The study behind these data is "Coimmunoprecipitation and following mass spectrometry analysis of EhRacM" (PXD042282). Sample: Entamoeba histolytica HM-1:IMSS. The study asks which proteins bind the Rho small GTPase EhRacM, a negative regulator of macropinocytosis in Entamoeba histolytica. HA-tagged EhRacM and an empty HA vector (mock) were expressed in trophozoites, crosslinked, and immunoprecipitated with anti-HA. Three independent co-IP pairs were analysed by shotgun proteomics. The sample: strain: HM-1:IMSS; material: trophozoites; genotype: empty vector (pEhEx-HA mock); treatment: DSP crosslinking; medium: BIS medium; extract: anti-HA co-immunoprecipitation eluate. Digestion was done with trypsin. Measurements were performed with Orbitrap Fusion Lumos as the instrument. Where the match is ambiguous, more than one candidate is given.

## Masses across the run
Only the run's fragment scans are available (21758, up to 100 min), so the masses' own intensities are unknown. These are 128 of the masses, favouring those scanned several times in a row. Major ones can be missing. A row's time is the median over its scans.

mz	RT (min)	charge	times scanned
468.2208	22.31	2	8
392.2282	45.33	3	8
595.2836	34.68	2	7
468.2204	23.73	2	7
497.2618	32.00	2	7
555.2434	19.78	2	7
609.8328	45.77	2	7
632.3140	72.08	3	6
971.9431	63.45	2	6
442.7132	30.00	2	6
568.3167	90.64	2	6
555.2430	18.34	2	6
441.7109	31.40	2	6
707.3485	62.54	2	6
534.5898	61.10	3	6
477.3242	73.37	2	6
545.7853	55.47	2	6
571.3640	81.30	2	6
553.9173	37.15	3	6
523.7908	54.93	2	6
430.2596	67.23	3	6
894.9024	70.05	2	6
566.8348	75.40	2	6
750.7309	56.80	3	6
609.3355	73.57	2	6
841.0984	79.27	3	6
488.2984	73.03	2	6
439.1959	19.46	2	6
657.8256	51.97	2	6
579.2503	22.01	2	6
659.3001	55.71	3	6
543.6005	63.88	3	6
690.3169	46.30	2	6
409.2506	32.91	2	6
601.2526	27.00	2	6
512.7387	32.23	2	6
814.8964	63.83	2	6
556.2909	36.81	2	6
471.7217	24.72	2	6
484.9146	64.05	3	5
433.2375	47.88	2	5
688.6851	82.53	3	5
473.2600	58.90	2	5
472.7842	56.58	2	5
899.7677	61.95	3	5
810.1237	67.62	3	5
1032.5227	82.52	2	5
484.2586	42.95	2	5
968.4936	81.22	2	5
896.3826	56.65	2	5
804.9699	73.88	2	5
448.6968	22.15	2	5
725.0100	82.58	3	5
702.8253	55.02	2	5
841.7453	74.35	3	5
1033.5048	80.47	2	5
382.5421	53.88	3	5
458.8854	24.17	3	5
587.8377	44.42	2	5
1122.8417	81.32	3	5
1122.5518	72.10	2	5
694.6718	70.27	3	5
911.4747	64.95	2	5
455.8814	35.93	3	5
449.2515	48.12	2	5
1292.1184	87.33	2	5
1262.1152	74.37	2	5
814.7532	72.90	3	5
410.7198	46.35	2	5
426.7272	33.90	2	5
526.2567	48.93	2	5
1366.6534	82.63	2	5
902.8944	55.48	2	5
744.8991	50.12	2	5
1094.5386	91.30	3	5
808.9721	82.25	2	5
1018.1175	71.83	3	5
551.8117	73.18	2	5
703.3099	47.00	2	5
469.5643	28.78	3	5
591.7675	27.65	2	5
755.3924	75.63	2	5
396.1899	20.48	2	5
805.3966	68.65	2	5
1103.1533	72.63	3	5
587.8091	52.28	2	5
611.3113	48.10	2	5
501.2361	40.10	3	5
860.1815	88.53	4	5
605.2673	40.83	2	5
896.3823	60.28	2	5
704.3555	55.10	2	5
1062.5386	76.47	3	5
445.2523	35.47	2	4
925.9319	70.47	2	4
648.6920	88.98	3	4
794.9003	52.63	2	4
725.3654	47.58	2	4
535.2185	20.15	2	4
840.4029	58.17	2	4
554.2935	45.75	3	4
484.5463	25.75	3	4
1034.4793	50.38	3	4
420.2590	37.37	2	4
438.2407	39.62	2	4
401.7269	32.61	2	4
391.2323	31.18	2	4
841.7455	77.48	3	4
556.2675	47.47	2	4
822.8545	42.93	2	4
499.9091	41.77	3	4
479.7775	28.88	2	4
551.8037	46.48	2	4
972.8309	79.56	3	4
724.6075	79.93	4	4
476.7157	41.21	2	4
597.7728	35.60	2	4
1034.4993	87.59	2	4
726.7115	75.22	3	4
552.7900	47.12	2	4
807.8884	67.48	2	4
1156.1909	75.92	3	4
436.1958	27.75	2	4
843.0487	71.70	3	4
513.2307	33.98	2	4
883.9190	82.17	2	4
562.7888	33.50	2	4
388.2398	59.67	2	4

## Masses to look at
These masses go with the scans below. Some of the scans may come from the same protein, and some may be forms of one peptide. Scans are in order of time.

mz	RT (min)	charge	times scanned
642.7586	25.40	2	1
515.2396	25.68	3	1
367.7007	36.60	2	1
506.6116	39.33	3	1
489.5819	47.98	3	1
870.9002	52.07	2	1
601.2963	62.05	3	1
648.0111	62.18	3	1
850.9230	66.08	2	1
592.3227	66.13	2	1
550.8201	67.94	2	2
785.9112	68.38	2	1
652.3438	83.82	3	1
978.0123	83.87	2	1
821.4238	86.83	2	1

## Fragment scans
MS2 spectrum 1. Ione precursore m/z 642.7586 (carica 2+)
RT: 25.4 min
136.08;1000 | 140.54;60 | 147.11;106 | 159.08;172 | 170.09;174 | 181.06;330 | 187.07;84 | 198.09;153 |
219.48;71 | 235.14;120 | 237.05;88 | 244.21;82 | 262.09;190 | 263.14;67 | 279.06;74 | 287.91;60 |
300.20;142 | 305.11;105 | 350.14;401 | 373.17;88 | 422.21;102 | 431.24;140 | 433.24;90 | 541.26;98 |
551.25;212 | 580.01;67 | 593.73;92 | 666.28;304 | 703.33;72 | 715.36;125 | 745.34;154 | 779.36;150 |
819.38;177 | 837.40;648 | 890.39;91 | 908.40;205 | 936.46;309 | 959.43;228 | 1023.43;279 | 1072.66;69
Match: NM[+15.9949]DELDEM[+15.9949]QK 0.99
Fragment assignments:
147.11	y(1)
198.09	b(2)-CH4SO
262.09	b(2)
422.21	y(3)
551.25	y(4)
666.28	y(5)
715.36	y(6)-CH4SO
779.36	y(6)
890.39	y(7)-H2O
908.40	y(7)
959.43	y(8)-CH4SO
1023.43	y(8)

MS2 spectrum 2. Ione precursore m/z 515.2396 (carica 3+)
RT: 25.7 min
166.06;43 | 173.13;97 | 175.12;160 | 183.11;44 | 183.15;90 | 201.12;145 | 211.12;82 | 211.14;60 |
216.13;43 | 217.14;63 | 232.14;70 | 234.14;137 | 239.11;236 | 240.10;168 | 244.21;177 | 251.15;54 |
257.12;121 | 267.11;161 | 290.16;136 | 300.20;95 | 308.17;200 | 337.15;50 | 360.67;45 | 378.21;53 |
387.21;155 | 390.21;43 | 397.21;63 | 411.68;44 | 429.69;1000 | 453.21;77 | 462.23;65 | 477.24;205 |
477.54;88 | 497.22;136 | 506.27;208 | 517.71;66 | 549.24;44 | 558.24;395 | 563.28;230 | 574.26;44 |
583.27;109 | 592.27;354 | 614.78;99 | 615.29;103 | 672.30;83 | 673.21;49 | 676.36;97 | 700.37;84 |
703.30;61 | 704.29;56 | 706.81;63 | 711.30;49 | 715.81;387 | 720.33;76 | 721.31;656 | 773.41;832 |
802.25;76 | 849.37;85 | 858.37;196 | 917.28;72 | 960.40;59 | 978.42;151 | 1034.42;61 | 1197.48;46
Match: LSDIHEEHGEYSK 0.99
Fragment assignments:
173.13	a(2)
183.11	b(2)-H2O
201.12	b(2)
216.13	y(2)-H2O
234.14	y(2)
360.67	y(6)²⁺
397.21	y(3)
453.21	internal SDIH
477.54	y(12)³⁺
549.24	y(9)-H2O²⁺
558.24	y(9)²⁺
574.26	b(10)²⁺
583.27	y(5)
614.78	y(10)²⁺
615.29	y(10)²⁺ iso1
672.30	y(11)²⁺
703.30	y(6)-NH3
706.81	y(12)-H2O²⁺
715.81	y(12)²⁺
720.33	y(6)
849.37	y(7)
960.40	y(8)-H2O
978.42	y(8)
Likely also present: QQPLTTEGR [z=2] - y(1) 175.12, y(2) 232.14, b(2) 257.12, y(4) 462.23, y(5) 563.28, y(6) 676.36, y(7) 773.41

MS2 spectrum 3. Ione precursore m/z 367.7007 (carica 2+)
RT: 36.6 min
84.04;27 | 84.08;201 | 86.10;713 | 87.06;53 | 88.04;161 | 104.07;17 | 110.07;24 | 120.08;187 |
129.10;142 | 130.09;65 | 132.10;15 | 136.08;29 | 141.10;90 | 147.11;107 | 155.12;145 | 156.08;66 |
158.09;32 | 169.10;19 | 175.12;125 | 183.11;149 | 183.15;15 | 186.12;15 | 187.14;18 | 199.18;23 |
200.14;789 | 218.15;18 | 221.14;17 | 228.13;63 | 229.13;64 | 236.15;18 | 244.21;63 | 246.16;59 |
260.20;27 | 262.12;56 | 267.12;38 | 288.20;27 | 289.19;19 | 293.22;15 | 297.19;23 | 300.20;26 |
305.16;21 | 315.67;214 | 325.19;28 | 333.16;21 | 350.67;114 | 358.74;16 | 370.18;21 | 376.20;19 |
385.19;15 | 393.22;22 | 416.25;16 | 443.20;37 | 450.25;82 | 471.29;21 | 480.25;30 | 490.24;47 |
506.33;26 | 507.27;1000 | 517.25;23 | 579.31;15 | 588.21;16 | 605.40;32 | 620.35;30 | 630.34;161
Match: NIGGFAR 0.99
Fragment assignments:
86.10	Imm-L/I
87.06	a(1)
120.08	Imm-F
158.09	y(1)-NH3
175.12	y(1)
200.14	a(2)
228.13	b(2)
229.13	y(2)-NH3
246.16	y(2)
262.12	internal GGF
333.16	internal GGFA
376.20	y(3)-NH3
393.22	y(3)
450.25	y(4)
490.24	y(5)-NH3
507.27	y(5)
620.35	y(6)

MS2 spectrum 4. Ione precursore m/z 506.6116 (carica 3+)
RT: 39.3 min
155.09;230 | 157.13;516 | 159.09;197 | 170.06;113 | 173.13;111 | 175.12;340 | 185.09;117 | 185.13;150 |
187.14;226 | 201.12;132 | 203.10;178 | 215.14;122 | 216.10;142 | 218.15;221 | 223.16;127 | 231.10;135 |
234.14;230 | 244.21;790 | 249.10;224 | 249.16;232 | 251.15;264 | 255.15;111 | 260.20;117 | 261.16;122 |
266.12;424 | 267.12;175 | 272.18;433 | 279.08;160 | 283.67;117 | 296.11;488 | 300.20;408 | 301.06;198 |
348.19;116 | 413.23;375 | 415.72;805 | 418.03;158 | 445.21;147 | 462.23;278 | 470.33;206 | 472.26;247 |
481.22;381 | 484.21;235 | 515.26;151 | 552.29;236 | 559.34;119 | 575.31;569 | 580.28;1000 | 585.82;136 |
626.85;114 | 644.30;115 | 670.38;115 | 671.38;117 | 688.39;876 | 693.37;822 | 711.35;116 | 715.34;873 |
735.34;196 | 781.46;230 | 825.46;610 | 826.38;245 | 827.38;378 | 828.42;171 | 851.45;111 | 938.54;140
Match: HQTNVIHLINNSK 0.99
Fragment assignments:
216.10	internal TN
223.16	internal IH-CO
234.14	y(2)
249.10	b(2)-NH3
251.15	internal IH
266.12	b(2)
348.19	y(3)
413.23	y(7)²⁺
415.72	b(7)²⁺
445.21	y(4)-NH3
462.23	y(4)
472.26	b(8)²⁺
481.22	b(4)
552.29	a(5)
575.31	y(5)
580.28	b(5)
585.82	b(10)²⁺
626.85	y(11)²⁺
670.38	y(6)-H2O
671.38	y(6)-NH3
688.39	y(6)
693.37	b(6)
825.46	y(7)
938.54	y(8)

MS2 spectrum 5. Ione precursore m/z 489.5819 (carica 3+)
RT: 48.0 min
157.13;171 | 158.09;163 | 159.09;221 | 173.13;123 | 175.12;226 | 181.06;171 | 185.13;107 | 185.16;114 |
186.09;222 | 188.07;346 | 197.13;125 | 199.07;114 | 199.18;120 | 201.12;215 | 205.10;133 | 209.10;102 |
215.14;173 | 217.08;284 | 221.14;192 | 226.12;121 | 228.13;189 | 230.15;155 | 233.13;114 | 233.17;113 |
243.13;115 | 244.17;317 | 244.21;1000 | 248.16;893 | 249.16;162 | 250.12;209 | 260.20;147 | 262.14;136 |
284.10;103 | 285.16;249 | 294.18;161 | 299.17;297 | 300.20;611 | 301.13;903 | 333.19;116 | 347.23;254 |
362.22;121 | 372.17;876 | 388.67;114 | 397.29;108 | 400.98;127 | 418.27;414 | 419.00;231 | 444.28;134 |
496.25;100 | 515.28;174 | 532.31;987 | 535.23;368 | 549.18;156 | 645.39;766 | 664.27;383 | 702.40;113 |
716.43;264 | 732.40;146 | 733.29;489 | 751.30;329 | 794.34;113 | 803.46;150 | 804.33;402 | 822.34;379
Match: YHAYESALNAVTK 0.99
Fragment assignments:
157.13	internal AL-CO
158.09	internal NA-CO
185.13	internal AL
186.09	internal NA
199.07	internal ES-H2O
201.12	y(4)-NH3²⁺
209.10	internal HA
217.08	internal ES
228.13	internal LN
230.15	y(2)-H2O
248.16	y(2)
285.16	internal NAV
299.17	internal ALN
301.13	b(2)
347.23	y(3)
372.17	b(3)
418.27	y(4)
515.28	y(5)-NH3
532.31	y(5)
535.23	b(4)
645.39	y(6)
664.27	b(5)
716.43	y(7)
733.29	b(6)-H2O
751.30	b(6)
794.34	a(7)
803.46	y(8)
804.33	b(7)-H2O
822.34	b(7)

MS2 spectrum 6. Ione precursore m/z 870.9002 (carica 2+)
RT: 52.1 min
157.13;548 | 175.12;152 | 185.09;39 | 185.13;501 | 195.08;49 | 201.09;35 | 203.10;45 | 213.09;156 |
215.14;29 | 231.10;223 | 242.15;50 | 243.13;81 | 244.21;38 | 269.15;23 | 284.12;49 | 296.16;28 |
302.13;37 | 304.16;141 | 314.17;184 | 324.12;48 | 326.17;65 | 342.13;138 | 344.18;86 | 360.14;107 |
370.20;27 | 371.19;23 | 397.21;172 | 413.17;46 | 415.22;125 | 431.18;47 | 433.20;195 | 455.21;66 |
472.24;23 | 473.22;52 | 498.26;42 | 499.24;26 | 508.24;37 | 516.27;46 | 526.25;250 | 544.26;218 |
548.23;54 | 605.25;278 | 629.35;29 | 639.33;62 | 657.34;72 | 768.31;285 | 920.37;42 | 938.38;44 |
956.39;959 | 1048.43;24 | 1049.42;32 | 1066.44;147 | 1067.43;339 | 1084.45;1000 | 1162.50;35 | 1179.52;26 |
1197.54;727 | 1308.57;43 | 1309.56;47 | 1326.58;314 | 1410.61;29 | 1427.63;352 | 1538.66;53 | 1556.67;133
Match: ALETEIQSTYGDEER 0.99
Fragment assignments:
157.13	a(2)
175.12	y(1)
185.13	b(2)
203.10	internal ET-CO
213.09	internal ET-H2O
215.14	internal LE-CO
231.10	internal ET
242.15	internal IQ
243.13	internal LE
296.16	b(3)-H2O
304.16	y(2)
314.17	b(3)
326.17	internal LET-H2O
342.13	internal ETE-H2O
344.18	internal LET
360.14	internal ETE
371.19	internal EIQ
397.21	b(4)-H2O
415.22	b(4)
433.20	y(3)
472.24	internal TEIQ
473.22	internal LETE
516.27	a(5)
526.25	b(5)-H2O
544.26	b(5)
548.23	y(4)
605.25	y(5)
629.35	a(6)
639.33	b(6)-H2O
657.34	b(6)
768.31	y(6)
938.38	y(8)-H2O
956.39	y(8)
1066.44	y(9)-H2O
1067.43	y(9)-NH3
1084.45	y(9)
1179.52	y(10)-H2O
1197.54	y(10)
1309.56	y(11)-NH3
1326.58	y(11)
1410.61	y(12)-NH3
1427.63	y(12)
1538.66	y(13)-H2O
1556.67	y(13)

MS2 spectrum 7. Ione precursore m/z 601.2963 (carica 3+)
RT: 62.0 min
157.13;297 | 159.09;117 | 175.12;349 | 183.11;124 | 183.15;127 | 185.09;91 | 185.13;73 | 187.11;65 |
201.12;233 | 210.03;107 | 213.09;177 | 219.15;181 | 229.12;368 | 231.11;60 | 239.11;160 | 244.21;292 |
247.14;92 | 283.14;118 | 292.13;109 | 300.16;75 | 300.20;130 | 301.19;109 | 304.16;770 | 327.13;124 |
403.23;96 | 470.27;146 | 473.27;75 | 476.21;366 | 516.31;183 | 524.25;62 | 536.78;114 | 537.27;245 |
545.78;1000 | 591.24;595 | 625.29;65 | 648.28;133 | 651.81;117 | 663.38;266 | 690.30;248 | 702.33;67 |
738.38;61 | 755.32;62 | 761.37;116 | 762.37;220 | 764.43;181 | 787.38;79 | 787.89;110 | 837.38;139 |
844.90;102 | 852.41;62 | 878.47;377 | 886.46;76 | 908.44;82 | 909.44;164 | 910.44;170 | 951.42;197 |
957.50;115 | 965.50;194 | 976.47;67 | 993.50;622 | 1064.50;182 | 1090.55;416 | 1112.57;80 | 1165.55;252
Match: IDAVTHTLNFVDGDER 0.99
Fragment assignments:
175.12	y(1)
201.12	a(2)
229.12	b(2)
300.16	b(3)
304.16	y(2)
476.21	y(4)
591.24	y(5)
651.81	y(11)²⁺
690.30	y(6)
702.33	y(12)²⁺
738.38	b(7)
787.38	y(14)²⁺
787.89	y(14)²⁺ iso1
837.38	y(7)
844.90	y(15)²⁺
951.42	y(8)
965.50	b(9)
1064.50	y(9)
1112.57	b(10)
1165.55	y(10)

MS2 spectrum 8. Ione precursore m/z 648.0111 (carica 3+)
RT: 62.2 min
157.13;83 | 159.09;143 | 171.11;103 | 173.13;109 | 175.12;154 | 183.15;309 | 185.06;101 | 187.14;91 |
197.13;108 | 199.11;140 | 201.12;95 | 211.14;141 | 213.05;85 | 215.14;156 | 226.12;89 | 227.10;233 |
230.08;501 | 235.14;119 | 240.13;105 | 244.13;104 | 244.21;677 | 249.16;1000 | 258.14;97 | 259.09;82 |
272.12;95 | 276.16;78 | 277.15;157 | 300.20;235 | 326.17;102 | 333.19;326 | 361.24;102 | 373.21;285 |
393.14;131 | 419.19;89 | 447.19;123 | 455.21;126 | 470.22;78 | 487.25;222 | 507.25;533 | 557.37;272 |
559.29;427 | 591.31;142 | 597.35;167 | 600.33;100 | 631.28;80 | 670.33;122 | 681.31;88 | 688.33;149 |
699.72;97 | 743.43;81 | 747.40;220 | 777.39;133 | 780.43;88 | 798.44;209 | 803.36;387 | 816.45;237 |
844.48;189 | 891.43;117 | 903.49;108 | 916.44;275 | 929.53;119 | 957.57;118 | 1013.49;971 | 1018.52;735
Match: LKEAVSSTLPLDEPEWK 0.90
Fragment assignments:
159.09	Imm-W
240.13	internal AVS-H2O
258.14	internal AVS
326.17	internal PLD
333.19	y(2)
455.21	internal PLDE
507.25	y(8)²⁺
559.29	y(4)
681.31	internal PLDEPE
688.33	y(5)
777.39	y(14)-H2O²⁺
798.44	b(8)-H2O
803.36	y(6)
816.45	b(8)
916.44	y(7)
929.53	b(9)
1013.49	y(8)

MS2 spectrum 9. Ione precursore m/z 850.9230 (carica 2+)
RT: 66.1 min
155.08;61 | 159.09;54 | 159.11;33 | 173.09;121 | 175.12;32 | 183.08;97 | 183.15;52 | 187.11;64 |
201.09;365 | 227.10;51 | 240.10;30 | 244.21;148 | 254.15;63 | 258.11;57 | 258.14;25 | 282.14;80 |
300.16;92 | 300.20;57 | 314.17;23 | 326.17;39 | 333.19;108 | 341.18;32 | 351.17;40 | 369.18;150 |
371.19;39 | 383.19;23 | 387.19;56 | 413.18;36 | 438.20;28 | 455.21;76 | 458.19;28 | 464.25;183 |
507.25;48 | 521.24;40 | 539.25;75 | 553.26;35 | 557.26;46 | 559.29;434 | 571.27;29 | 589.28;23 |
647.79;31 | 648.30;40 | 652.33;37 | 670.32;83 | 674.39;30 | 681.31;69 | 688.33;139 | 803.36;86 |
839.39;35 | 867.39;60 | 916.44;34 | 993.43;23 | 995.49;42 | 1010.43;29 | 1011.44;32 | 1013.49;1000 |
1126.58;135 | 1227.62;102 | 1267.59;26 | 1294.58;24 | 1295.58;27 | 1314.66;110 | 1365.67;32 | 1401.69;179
Against scan 8, the neutral mass is about 241.18 Da lighter. The peaks in common include that scan's y(2), y(4), y(5), y(6), y(7), y(8) and y(8)²⁺.
Match: EAVSSTLPLDEPEWK 0.99
Fragment assignments:
159.09	Imm-W
159.11	internal VS-CO
173.09	a(2)
183.08	b(2)-H2O
187.11	internal VS
201.09	b(2)
227.10	internal EP
258.14	internal AVS
282.14	b(3)-H2O
300.16	b(3)
326.17	internal PLD
333.19	y(2)
369.18	b(4)-H2O
387.19	b(4)
413.18	internal PEW
455.21	internal PLDE
507.25	y(8)²⁺
557.26	b(6)-H2O
559.29	y(4)
670.32	y(5)-H2O
681.31	internal PLDEPE
688.33	y(5)
803.36	y(6)
916.44	y(7)
1013.49	y(8)
1126.58	y(9)
1227.62	y(10)
1314.66	y(11)
1401.69	y(12)

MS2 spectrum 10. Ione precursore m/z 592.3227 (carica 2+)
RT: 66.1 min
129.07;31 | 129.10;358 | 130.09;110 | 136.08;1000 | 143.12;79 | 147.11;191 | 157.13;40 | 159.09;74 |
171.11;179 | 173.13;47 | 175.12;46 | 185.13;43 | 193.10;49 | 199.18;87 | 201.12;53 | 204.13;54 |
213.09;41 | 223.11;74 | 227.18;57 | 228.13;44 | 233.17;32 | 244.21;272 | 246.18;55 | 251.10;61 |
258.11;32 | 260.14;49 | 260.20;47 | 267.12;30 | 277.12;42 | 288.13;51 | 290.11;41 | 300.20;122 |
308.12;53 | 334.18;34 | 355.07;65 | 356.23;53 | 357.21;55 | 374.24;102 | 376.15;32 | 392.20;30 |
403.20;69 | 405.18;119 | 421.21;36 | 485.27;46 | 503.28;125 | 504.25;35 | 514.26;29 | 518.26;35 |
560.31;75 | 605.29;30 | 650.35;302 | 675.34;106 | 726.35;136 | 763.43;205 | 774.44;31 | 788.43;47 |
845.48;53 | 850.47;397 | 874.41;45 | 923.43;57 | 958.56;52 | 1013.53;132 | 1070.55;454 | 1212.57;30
Match: IGYSLFEQVK 0.99
Fragment assignments:
129.10	y(1)-H2O
130.09	y(1)-NH3
136.08	Imm-Y
143.12	a(2)
147.11	y(1)
171.11	b(2)
173.13	internal SL-CO
201.12	internal SL
223.11	internal YS-CO
228.13	internal QV
246.18	y(2)
251.10	internal YS
258.11	internal EQ
277.12	internal FE
290.11	internal GYS-H2O
308.12	internal GYS
334.18	b(3)
356.23	y(3)-H2O
357.21	y(3)-NH3
374.24	y(3)
403.20	b(4)-H2O
405.18	internal FEQ
421.21	b(4)
485.27	y(4)-H2O
503.28	y(4)
504.25	internal FEQV
518.26	internal LFEQ
650.35	y(5)
763.43	y(6)
850.47	y(7)
1013.53	y(8)
1070.55	y(9)
Likely also present: SDDDKTIVIIDGLTNR [z=3] - y(1) 175.12, y(5) 560.31, y(6) 675.34, y(7) 788.43, b(8) 874.41

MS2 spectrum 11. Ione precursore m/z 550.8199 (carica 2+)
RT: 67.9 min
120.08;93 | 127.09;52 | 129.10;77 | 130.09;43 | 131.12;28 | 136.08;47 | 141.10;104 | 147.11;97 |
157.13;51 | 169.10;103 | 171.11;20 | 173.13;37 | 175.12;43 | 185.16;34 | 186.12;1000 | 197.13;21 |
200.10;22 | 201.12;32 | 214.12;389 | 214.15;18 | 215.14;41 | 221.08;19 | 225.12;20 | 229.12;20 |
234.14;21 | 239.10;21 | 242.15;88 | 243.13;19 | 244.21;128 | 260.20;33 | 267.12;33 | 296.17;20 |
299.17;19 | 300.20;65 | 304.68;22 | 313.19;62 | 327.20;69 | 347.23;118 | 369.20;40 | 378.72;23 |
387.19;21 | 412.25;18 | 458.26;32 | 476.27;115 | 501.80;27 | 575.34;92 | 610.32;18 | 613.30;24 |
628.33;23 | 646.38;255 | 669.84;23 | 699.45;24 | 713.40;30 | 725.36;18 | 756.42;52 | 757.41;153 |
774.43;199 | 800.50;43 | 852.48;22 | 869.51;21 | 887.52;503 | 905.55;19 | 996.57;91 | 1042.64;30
Match: NVLQAVESLK 0.99
Fragment assignments:
129.10	y(1)-H2O
130.09	y(1)-NH3
147.11	y(1)
171.11	internal AV
173.13	internal SL-CO
186.12	a(2)
200.10	internal QA
201.12	internal SL
214.12	b(2)
214.15	internal LQ-CO
229.12	internal VE
242.15	internal LQ
260.20	y(2)
299.17	internal QAV
313.19	internal LQA
327.20	b(3)
347.23	y(3)
378.72	y(7)-H2O²⁺
387.19	internal AVES
412.25	internal VLQA
458.26	y(4)-H2O
476.27	y(4)
575.34	y(5)
646.38	y(6)
756.42	y(7)-H2O
757.41	y(7)-NH3
774.43	y(7)
869.51	y(8)-H2O
887.52	y(8)

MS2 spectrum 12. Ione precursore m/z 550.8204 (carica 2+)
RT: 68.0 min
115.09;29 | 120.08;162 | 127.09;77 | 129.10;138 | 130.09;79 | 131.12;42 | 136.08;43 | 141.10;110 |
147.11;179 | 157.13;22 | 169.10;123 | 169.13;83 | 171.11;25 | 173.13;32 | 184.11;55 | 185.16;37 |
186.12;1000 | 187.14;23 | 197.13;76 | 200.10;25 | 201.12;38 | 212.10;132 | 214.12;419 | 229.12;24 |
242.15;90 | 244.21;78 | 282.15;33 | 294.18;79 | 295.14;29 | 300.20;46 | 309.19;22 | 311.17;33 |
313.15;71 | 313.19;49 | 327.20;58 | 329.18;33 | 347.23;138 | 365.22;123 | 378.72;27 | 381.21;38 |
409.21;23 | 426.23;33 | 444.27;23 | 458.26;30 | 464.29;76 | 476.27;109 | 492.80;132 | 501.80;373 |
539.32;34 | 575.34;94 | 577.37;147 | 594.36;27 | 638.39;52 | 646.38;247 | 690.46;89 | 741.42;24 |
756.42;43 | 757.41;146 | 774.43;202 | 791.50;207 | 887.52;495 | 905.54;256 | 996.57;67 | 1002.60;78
Same precursor as scan 11 and at about the same time. Recurring here: that scan's b(3), y(1), y(3), y(4), y(5), y(6), y(7) and y(8).
Match: NVLQAVESLK 0.99
Fragment assignments:
129.10	y(1)-H2O
130.09	y(1)-NH3
147.11	y(1)
171.11	internal AV
173.13	internal SL-CO
186.12	a(2)
200.10	internal QA
201.12	internal SL
214.12	b(2)
229.12	internal VE
242.15	internal LQ
309.19	b(3)-H2O
313.19	internal LQA
327.20	b(3)
347.23	y(3)
378.72	y(7)-H2O²⁺
444.27	y(8)²⁺
458.26	y(4)-H2O
476.27	y(4)
575.34	y(5)
646.38	y(6)
756.42	y(7)-H2O
757.41	y(7)-NH3
774.43	y(7)
887.52	y(8)

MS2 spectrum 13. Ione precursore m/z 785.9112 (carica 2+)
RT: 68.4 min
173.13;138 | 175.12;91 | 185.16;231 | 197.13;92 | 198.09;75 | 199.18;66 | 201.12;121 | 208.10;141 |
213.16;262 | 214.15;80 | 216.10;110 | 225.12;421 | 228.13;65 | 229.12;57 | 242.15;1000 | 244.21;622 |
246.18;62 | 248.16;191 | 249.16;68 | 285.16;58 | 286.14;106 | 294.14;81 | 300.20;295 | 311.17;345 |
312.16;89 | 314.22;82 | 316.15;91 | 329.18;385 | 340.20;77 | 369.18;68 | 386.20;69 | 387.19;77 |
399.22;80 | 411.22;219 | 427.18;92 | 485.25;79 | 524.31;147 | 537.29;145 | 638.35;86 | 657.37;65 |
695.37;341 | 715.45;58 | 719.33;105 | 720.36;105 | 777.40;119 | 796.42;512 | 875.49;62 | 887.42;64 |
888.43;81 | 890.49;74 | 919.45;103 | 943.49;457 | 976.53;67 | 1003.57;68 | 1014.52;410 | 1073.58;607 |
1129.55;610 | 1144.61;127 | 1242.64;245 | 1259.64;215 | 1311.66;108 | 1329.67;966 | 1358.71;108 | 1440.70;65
Match: LQSLDAFTGNLYTK 0.99
Fragment assignments:
173.13	internal SL-CO
198.09	internal QS-H2O
201.12	internal SL
214.15	a(2)
216.10	internal QS
225.12	b(2)-NH3
228.13	internal NL
229.12	internal LD
242.15	b(2)
248.16	y(2)
285.16	internal GNL
311.17	b(3)-H2O
312.16	b(3)-NH3
316.15	internal SLD
329.18	b(3)
386.20	internal TGNL
387.19	internal SLDA
411.22	y(3)
524.31	y(4)
638.35	y(5)
695.37	y(6)
720.36	y(13)-H2O²⁺
777.40	precursor-NH3²⁺
796.42	y(7)
943.49	y(8)
1014.52	y(9)
1129.55	y(10)
1242.64	y(11)
1311.66	y(12)-H2O
1329.67	y(12)
1440.70	y(13)-NH3
Likely also present: VLVDAPC[+57.0215]TGLGIISR [z=2] - y(1) 175.12, b(2) 213.16, y(7) 715.45, y(9) 976.53, y(10) 1073.58, y(11) 1144.61, y(12) 1259.64, y(13) 1358.71

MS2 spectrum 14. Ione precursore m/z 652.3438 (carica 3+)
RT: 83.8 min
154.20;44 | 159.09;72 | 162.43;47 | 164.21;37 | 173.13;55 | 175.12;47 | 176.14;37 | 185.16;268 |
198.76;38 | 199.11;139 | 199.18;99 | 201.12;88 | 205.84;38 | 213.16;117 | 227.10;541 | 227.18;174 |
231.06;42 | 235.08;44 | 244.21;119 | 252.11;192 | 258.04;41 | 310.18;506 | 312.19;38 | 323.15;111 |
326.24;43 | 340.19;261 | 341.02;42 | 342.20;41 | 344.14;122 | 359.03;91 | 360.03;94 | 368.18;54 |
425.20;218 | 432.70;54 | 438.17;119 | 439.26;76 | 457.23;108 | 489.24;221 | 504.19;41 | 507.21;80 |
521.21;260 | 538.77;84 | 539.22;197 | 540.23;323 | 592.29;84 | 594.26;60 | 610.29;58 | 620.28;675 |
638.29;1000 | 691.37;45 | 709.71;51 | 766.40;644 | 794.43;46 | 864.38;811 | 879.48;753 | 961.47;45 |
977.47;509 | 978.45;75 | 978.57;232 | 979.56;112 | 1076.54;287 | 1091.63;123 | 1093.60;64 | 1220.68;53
Match: NHADTVPELVILLDDYK 0.99
Fragment assignments:
173.13	internal TV-CO
185.16	internal LV-CO
199.11	internal PE-CO
199.18	internal IL-CO
201.12	internal TV
213.16	internal LV
227.10	internal PE
227.18	internal IL
231.06	internal DD
235.08	b(2)-NH3
252.11	b(2)
310.18	y(2)
323.15	b(3)
326.24	internal LVI
340.19	internal PEL
342.20	internal ELV
344.14	internal LDD
368.18	b(7)²⁺
425.20	y(3)
432.70	b(8)²⁺
438.17	b(4)
439.26	internal VPEL
457.23	internal LLDD
489.24	b(9)²⁺
507.21	internal LDDY
521.21	b(5)-H2O
538.77	b(10)²⁺
539.22	b(5)
540.23	y(4)
610.29	a(6)
620.28	b(6)-H2O
638.29	b(6)
766.40	y(6)
864.38	b(8)
879.48	y(7)
977.47	b(9)
1076.54	b(10)
1091.63	y(9)
1220.68	y(10)

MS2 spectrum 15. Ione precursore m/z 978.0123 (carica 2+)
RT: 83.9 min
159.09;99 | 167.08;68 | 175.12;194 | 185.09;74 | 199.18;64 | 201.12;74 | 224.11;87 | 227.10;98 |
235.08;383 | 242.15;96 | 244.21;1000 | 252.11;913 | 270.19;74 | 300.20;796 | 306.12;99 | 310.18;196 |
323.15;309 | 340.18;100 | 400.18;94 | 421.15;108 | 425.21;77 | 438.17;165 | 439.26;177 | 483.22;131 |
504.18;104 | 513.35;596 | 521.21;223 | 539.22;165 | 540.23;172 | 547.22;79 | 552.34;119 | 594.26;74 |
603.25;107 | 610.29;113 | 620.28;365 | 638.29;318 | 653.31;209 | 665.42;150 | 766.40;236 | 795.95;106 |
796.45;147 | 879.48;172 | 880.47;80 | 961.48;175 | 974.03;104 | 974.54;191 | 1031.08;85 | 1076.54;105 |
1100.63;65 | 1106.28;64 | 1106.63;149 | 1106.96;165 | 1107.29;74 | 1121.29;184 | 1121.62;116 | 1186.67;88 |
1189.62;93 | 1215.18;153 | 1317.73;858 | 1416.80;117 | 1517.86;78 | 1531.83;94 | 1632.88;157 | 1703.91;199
The same neutral mass as scan 14, in a different charge state and at about the same time. Recurring here: scan 14's b(5), b(6), b(10), y(2), y(3), y(4), y(6) and y(7).
Match: NHADTVPELVILLDDYK 0.99
Fragment assignments:
201.12	internal TV
224.11	a(2)
227.10	internal PE
235.08	b(2)-NH3
252.11	b(2)
306.12	b(3)-NH3
310.18	y(2)
323.15	b(3)
421.15	b(4)-NH3
425.21	y(3)
438.17	b(4)
439.26	internal VPEL
521.21	b(5)-H2O
539.22	b(5)
540.23	y(4)
552.34	internal PELVI
610.29	a(6)
620.28	b(6)-H2O
638.29	b(6)
653.31	y(5)
665.42	internal PELVIL
766.40	y(6)
879.48	y(7)
1076.54	b(10)
1189.62	b(11)
1317.73	y(11)
1416.80	y(12)
1517.86	y(13)
1632.88	y(14)
1703.91	y(15)

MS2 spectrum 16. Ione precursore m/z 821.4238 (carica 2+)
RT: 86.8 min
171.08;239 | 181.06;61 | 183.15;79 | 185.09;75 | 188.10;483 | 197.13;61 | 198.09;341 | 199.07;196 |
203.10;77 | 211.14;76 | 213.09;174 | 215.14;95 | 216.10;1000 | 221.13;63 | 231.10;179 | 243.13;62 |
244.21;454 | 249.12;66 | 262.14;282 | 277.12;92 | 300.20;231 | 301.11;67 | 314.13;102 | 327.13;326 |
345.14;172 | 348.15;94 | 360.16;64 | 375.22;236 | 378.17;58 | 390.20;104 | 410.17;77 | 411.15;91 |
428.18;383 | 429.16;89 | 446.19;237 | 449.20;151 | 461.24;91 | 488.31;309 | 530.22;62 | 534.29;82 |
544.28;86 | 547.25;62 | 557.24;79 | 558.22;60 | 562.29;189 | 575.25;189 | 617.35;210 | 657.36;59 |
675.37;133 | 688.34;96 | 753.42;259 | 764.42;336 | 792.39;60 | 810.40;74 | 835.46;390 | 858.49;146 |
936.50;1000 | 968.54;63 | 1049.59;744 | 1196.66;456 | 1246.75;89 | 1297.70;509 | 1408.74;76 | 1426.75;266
Match: NTETFITAFELLDK 0.99
Fragment assignments:
188.10	a(2)
197.13	internal IT-H2O
198.09	b(2)-H2O
199.07	b(2)-NH3
203.10	internal TE-CO
213.09	internal TE-H2O
215.14	internal IT
216.10	b(2)
221.13	internal TF-CO
231.10	internal TE
243.13	internal EL
249.12	internal TF
262.14	y(2)
277.12	internal FE
327.13	b(3)-H2O
345.14	b(3)
348.15	internal AFE
360.16	internal ETF-H2O
375.22	y(3)
378.17	internal ETF
390.20	internal FEL
428.18	b(4)-H2O
429.16	b(4)-NH3
446.19	b(4)
449.20	internal TAFE
461.24	internal AFEL
488.31	y(4)
575.25	b(5)-H2O
617.35	y(5)
764.42	y(6)
835.46	y(7)
936.50	y(8)
1049.59	y(9)
1196.66	y(10)
1297.70	y(11)
1408.74	y(12)-H2O
1426.75	y(12)

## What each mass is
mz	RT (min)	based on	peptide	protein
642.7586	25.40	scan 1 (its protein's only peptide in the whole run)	NM[+15.9949]DELDEM[+15.9949]QK	UEV domain-containing protein (C4M2B7) (rests on one peptide)
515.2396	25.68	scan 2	LSDIHEEHGEYSK	COP9 signalosome complex subunit 1, putative (A0A8U0WPD1)
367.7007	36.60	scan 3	NIGGFAR	COP9 signalosome complex subunit 1, putative (A0A8U0WPD1)
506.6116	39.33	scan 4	HQTNVIHLINNSK	COP9 signalosome complex subunit 1, putative (A0A8U0WPD1)
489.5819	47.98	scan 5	YHAYESALNAVTK	COP9 signalosome complex subunit 1, putative (A0A8U0WPD1)
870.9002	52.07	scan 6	ALETEIQSTYGDEER	COP9 signalosome complex subunit 1, putative (A0A8U0WPD1)
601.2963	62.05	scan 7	IDAVTHTLNFVDGDER	COP9 signalosome complex subunit 1, putative (A0A8U0WPD1)
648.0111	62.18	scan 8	LKEAVSSTLPLDEPEWK	COP9 signalosome complex subunit 1, putative (A0A8U0WPD1)
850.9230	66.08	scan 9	EAVSSTLPLDEPEWK	COP9 signalosome complex subunit 1, putative (A0A8U0WPD1)
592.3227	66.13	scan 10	IGYSLFEQVK	COP9 signalosome complex subunit 1, putative (A0A8U0WPD1)
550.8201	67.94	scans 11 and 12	NVLQAVESLK	COP9 signalosome complex subunit 1, putative (A0A8U0WPD1)
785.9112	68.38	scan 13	LQSLDAFTGNLYTK	COP9 signalosome complex subunit 1, putative (A0A8U0WPD1)
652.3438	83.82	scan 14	NHADTVPELVILLDDYK	COP9 signalosome complex subunit 1, putative (A0A8U0WPD1)
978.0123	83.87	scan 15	NHADTVPELVILLDDYK	COP9 signalosome complex subunit 1, putative (A0A8U0WPD1)
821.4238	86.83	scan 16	NTETFITAFELLDK	COP9 signalosome complex subunit 1, putative (A0A8U0WPD1)

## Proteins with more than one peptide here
- Scans 2, 3, 4, 5, 6, 7, 8, 9, 10, 11, 12, 13, 14, 15 and 16: 13 peptides of COP9 signalosome complex subunit 1, putative (EHI_182890, A0A8U0WPD1). These scans cover residues 44-67, 70-94, 101-113, 117-126, 158-171, 184-197, 232-244, 247-263 and 346-374 of its 392 residues.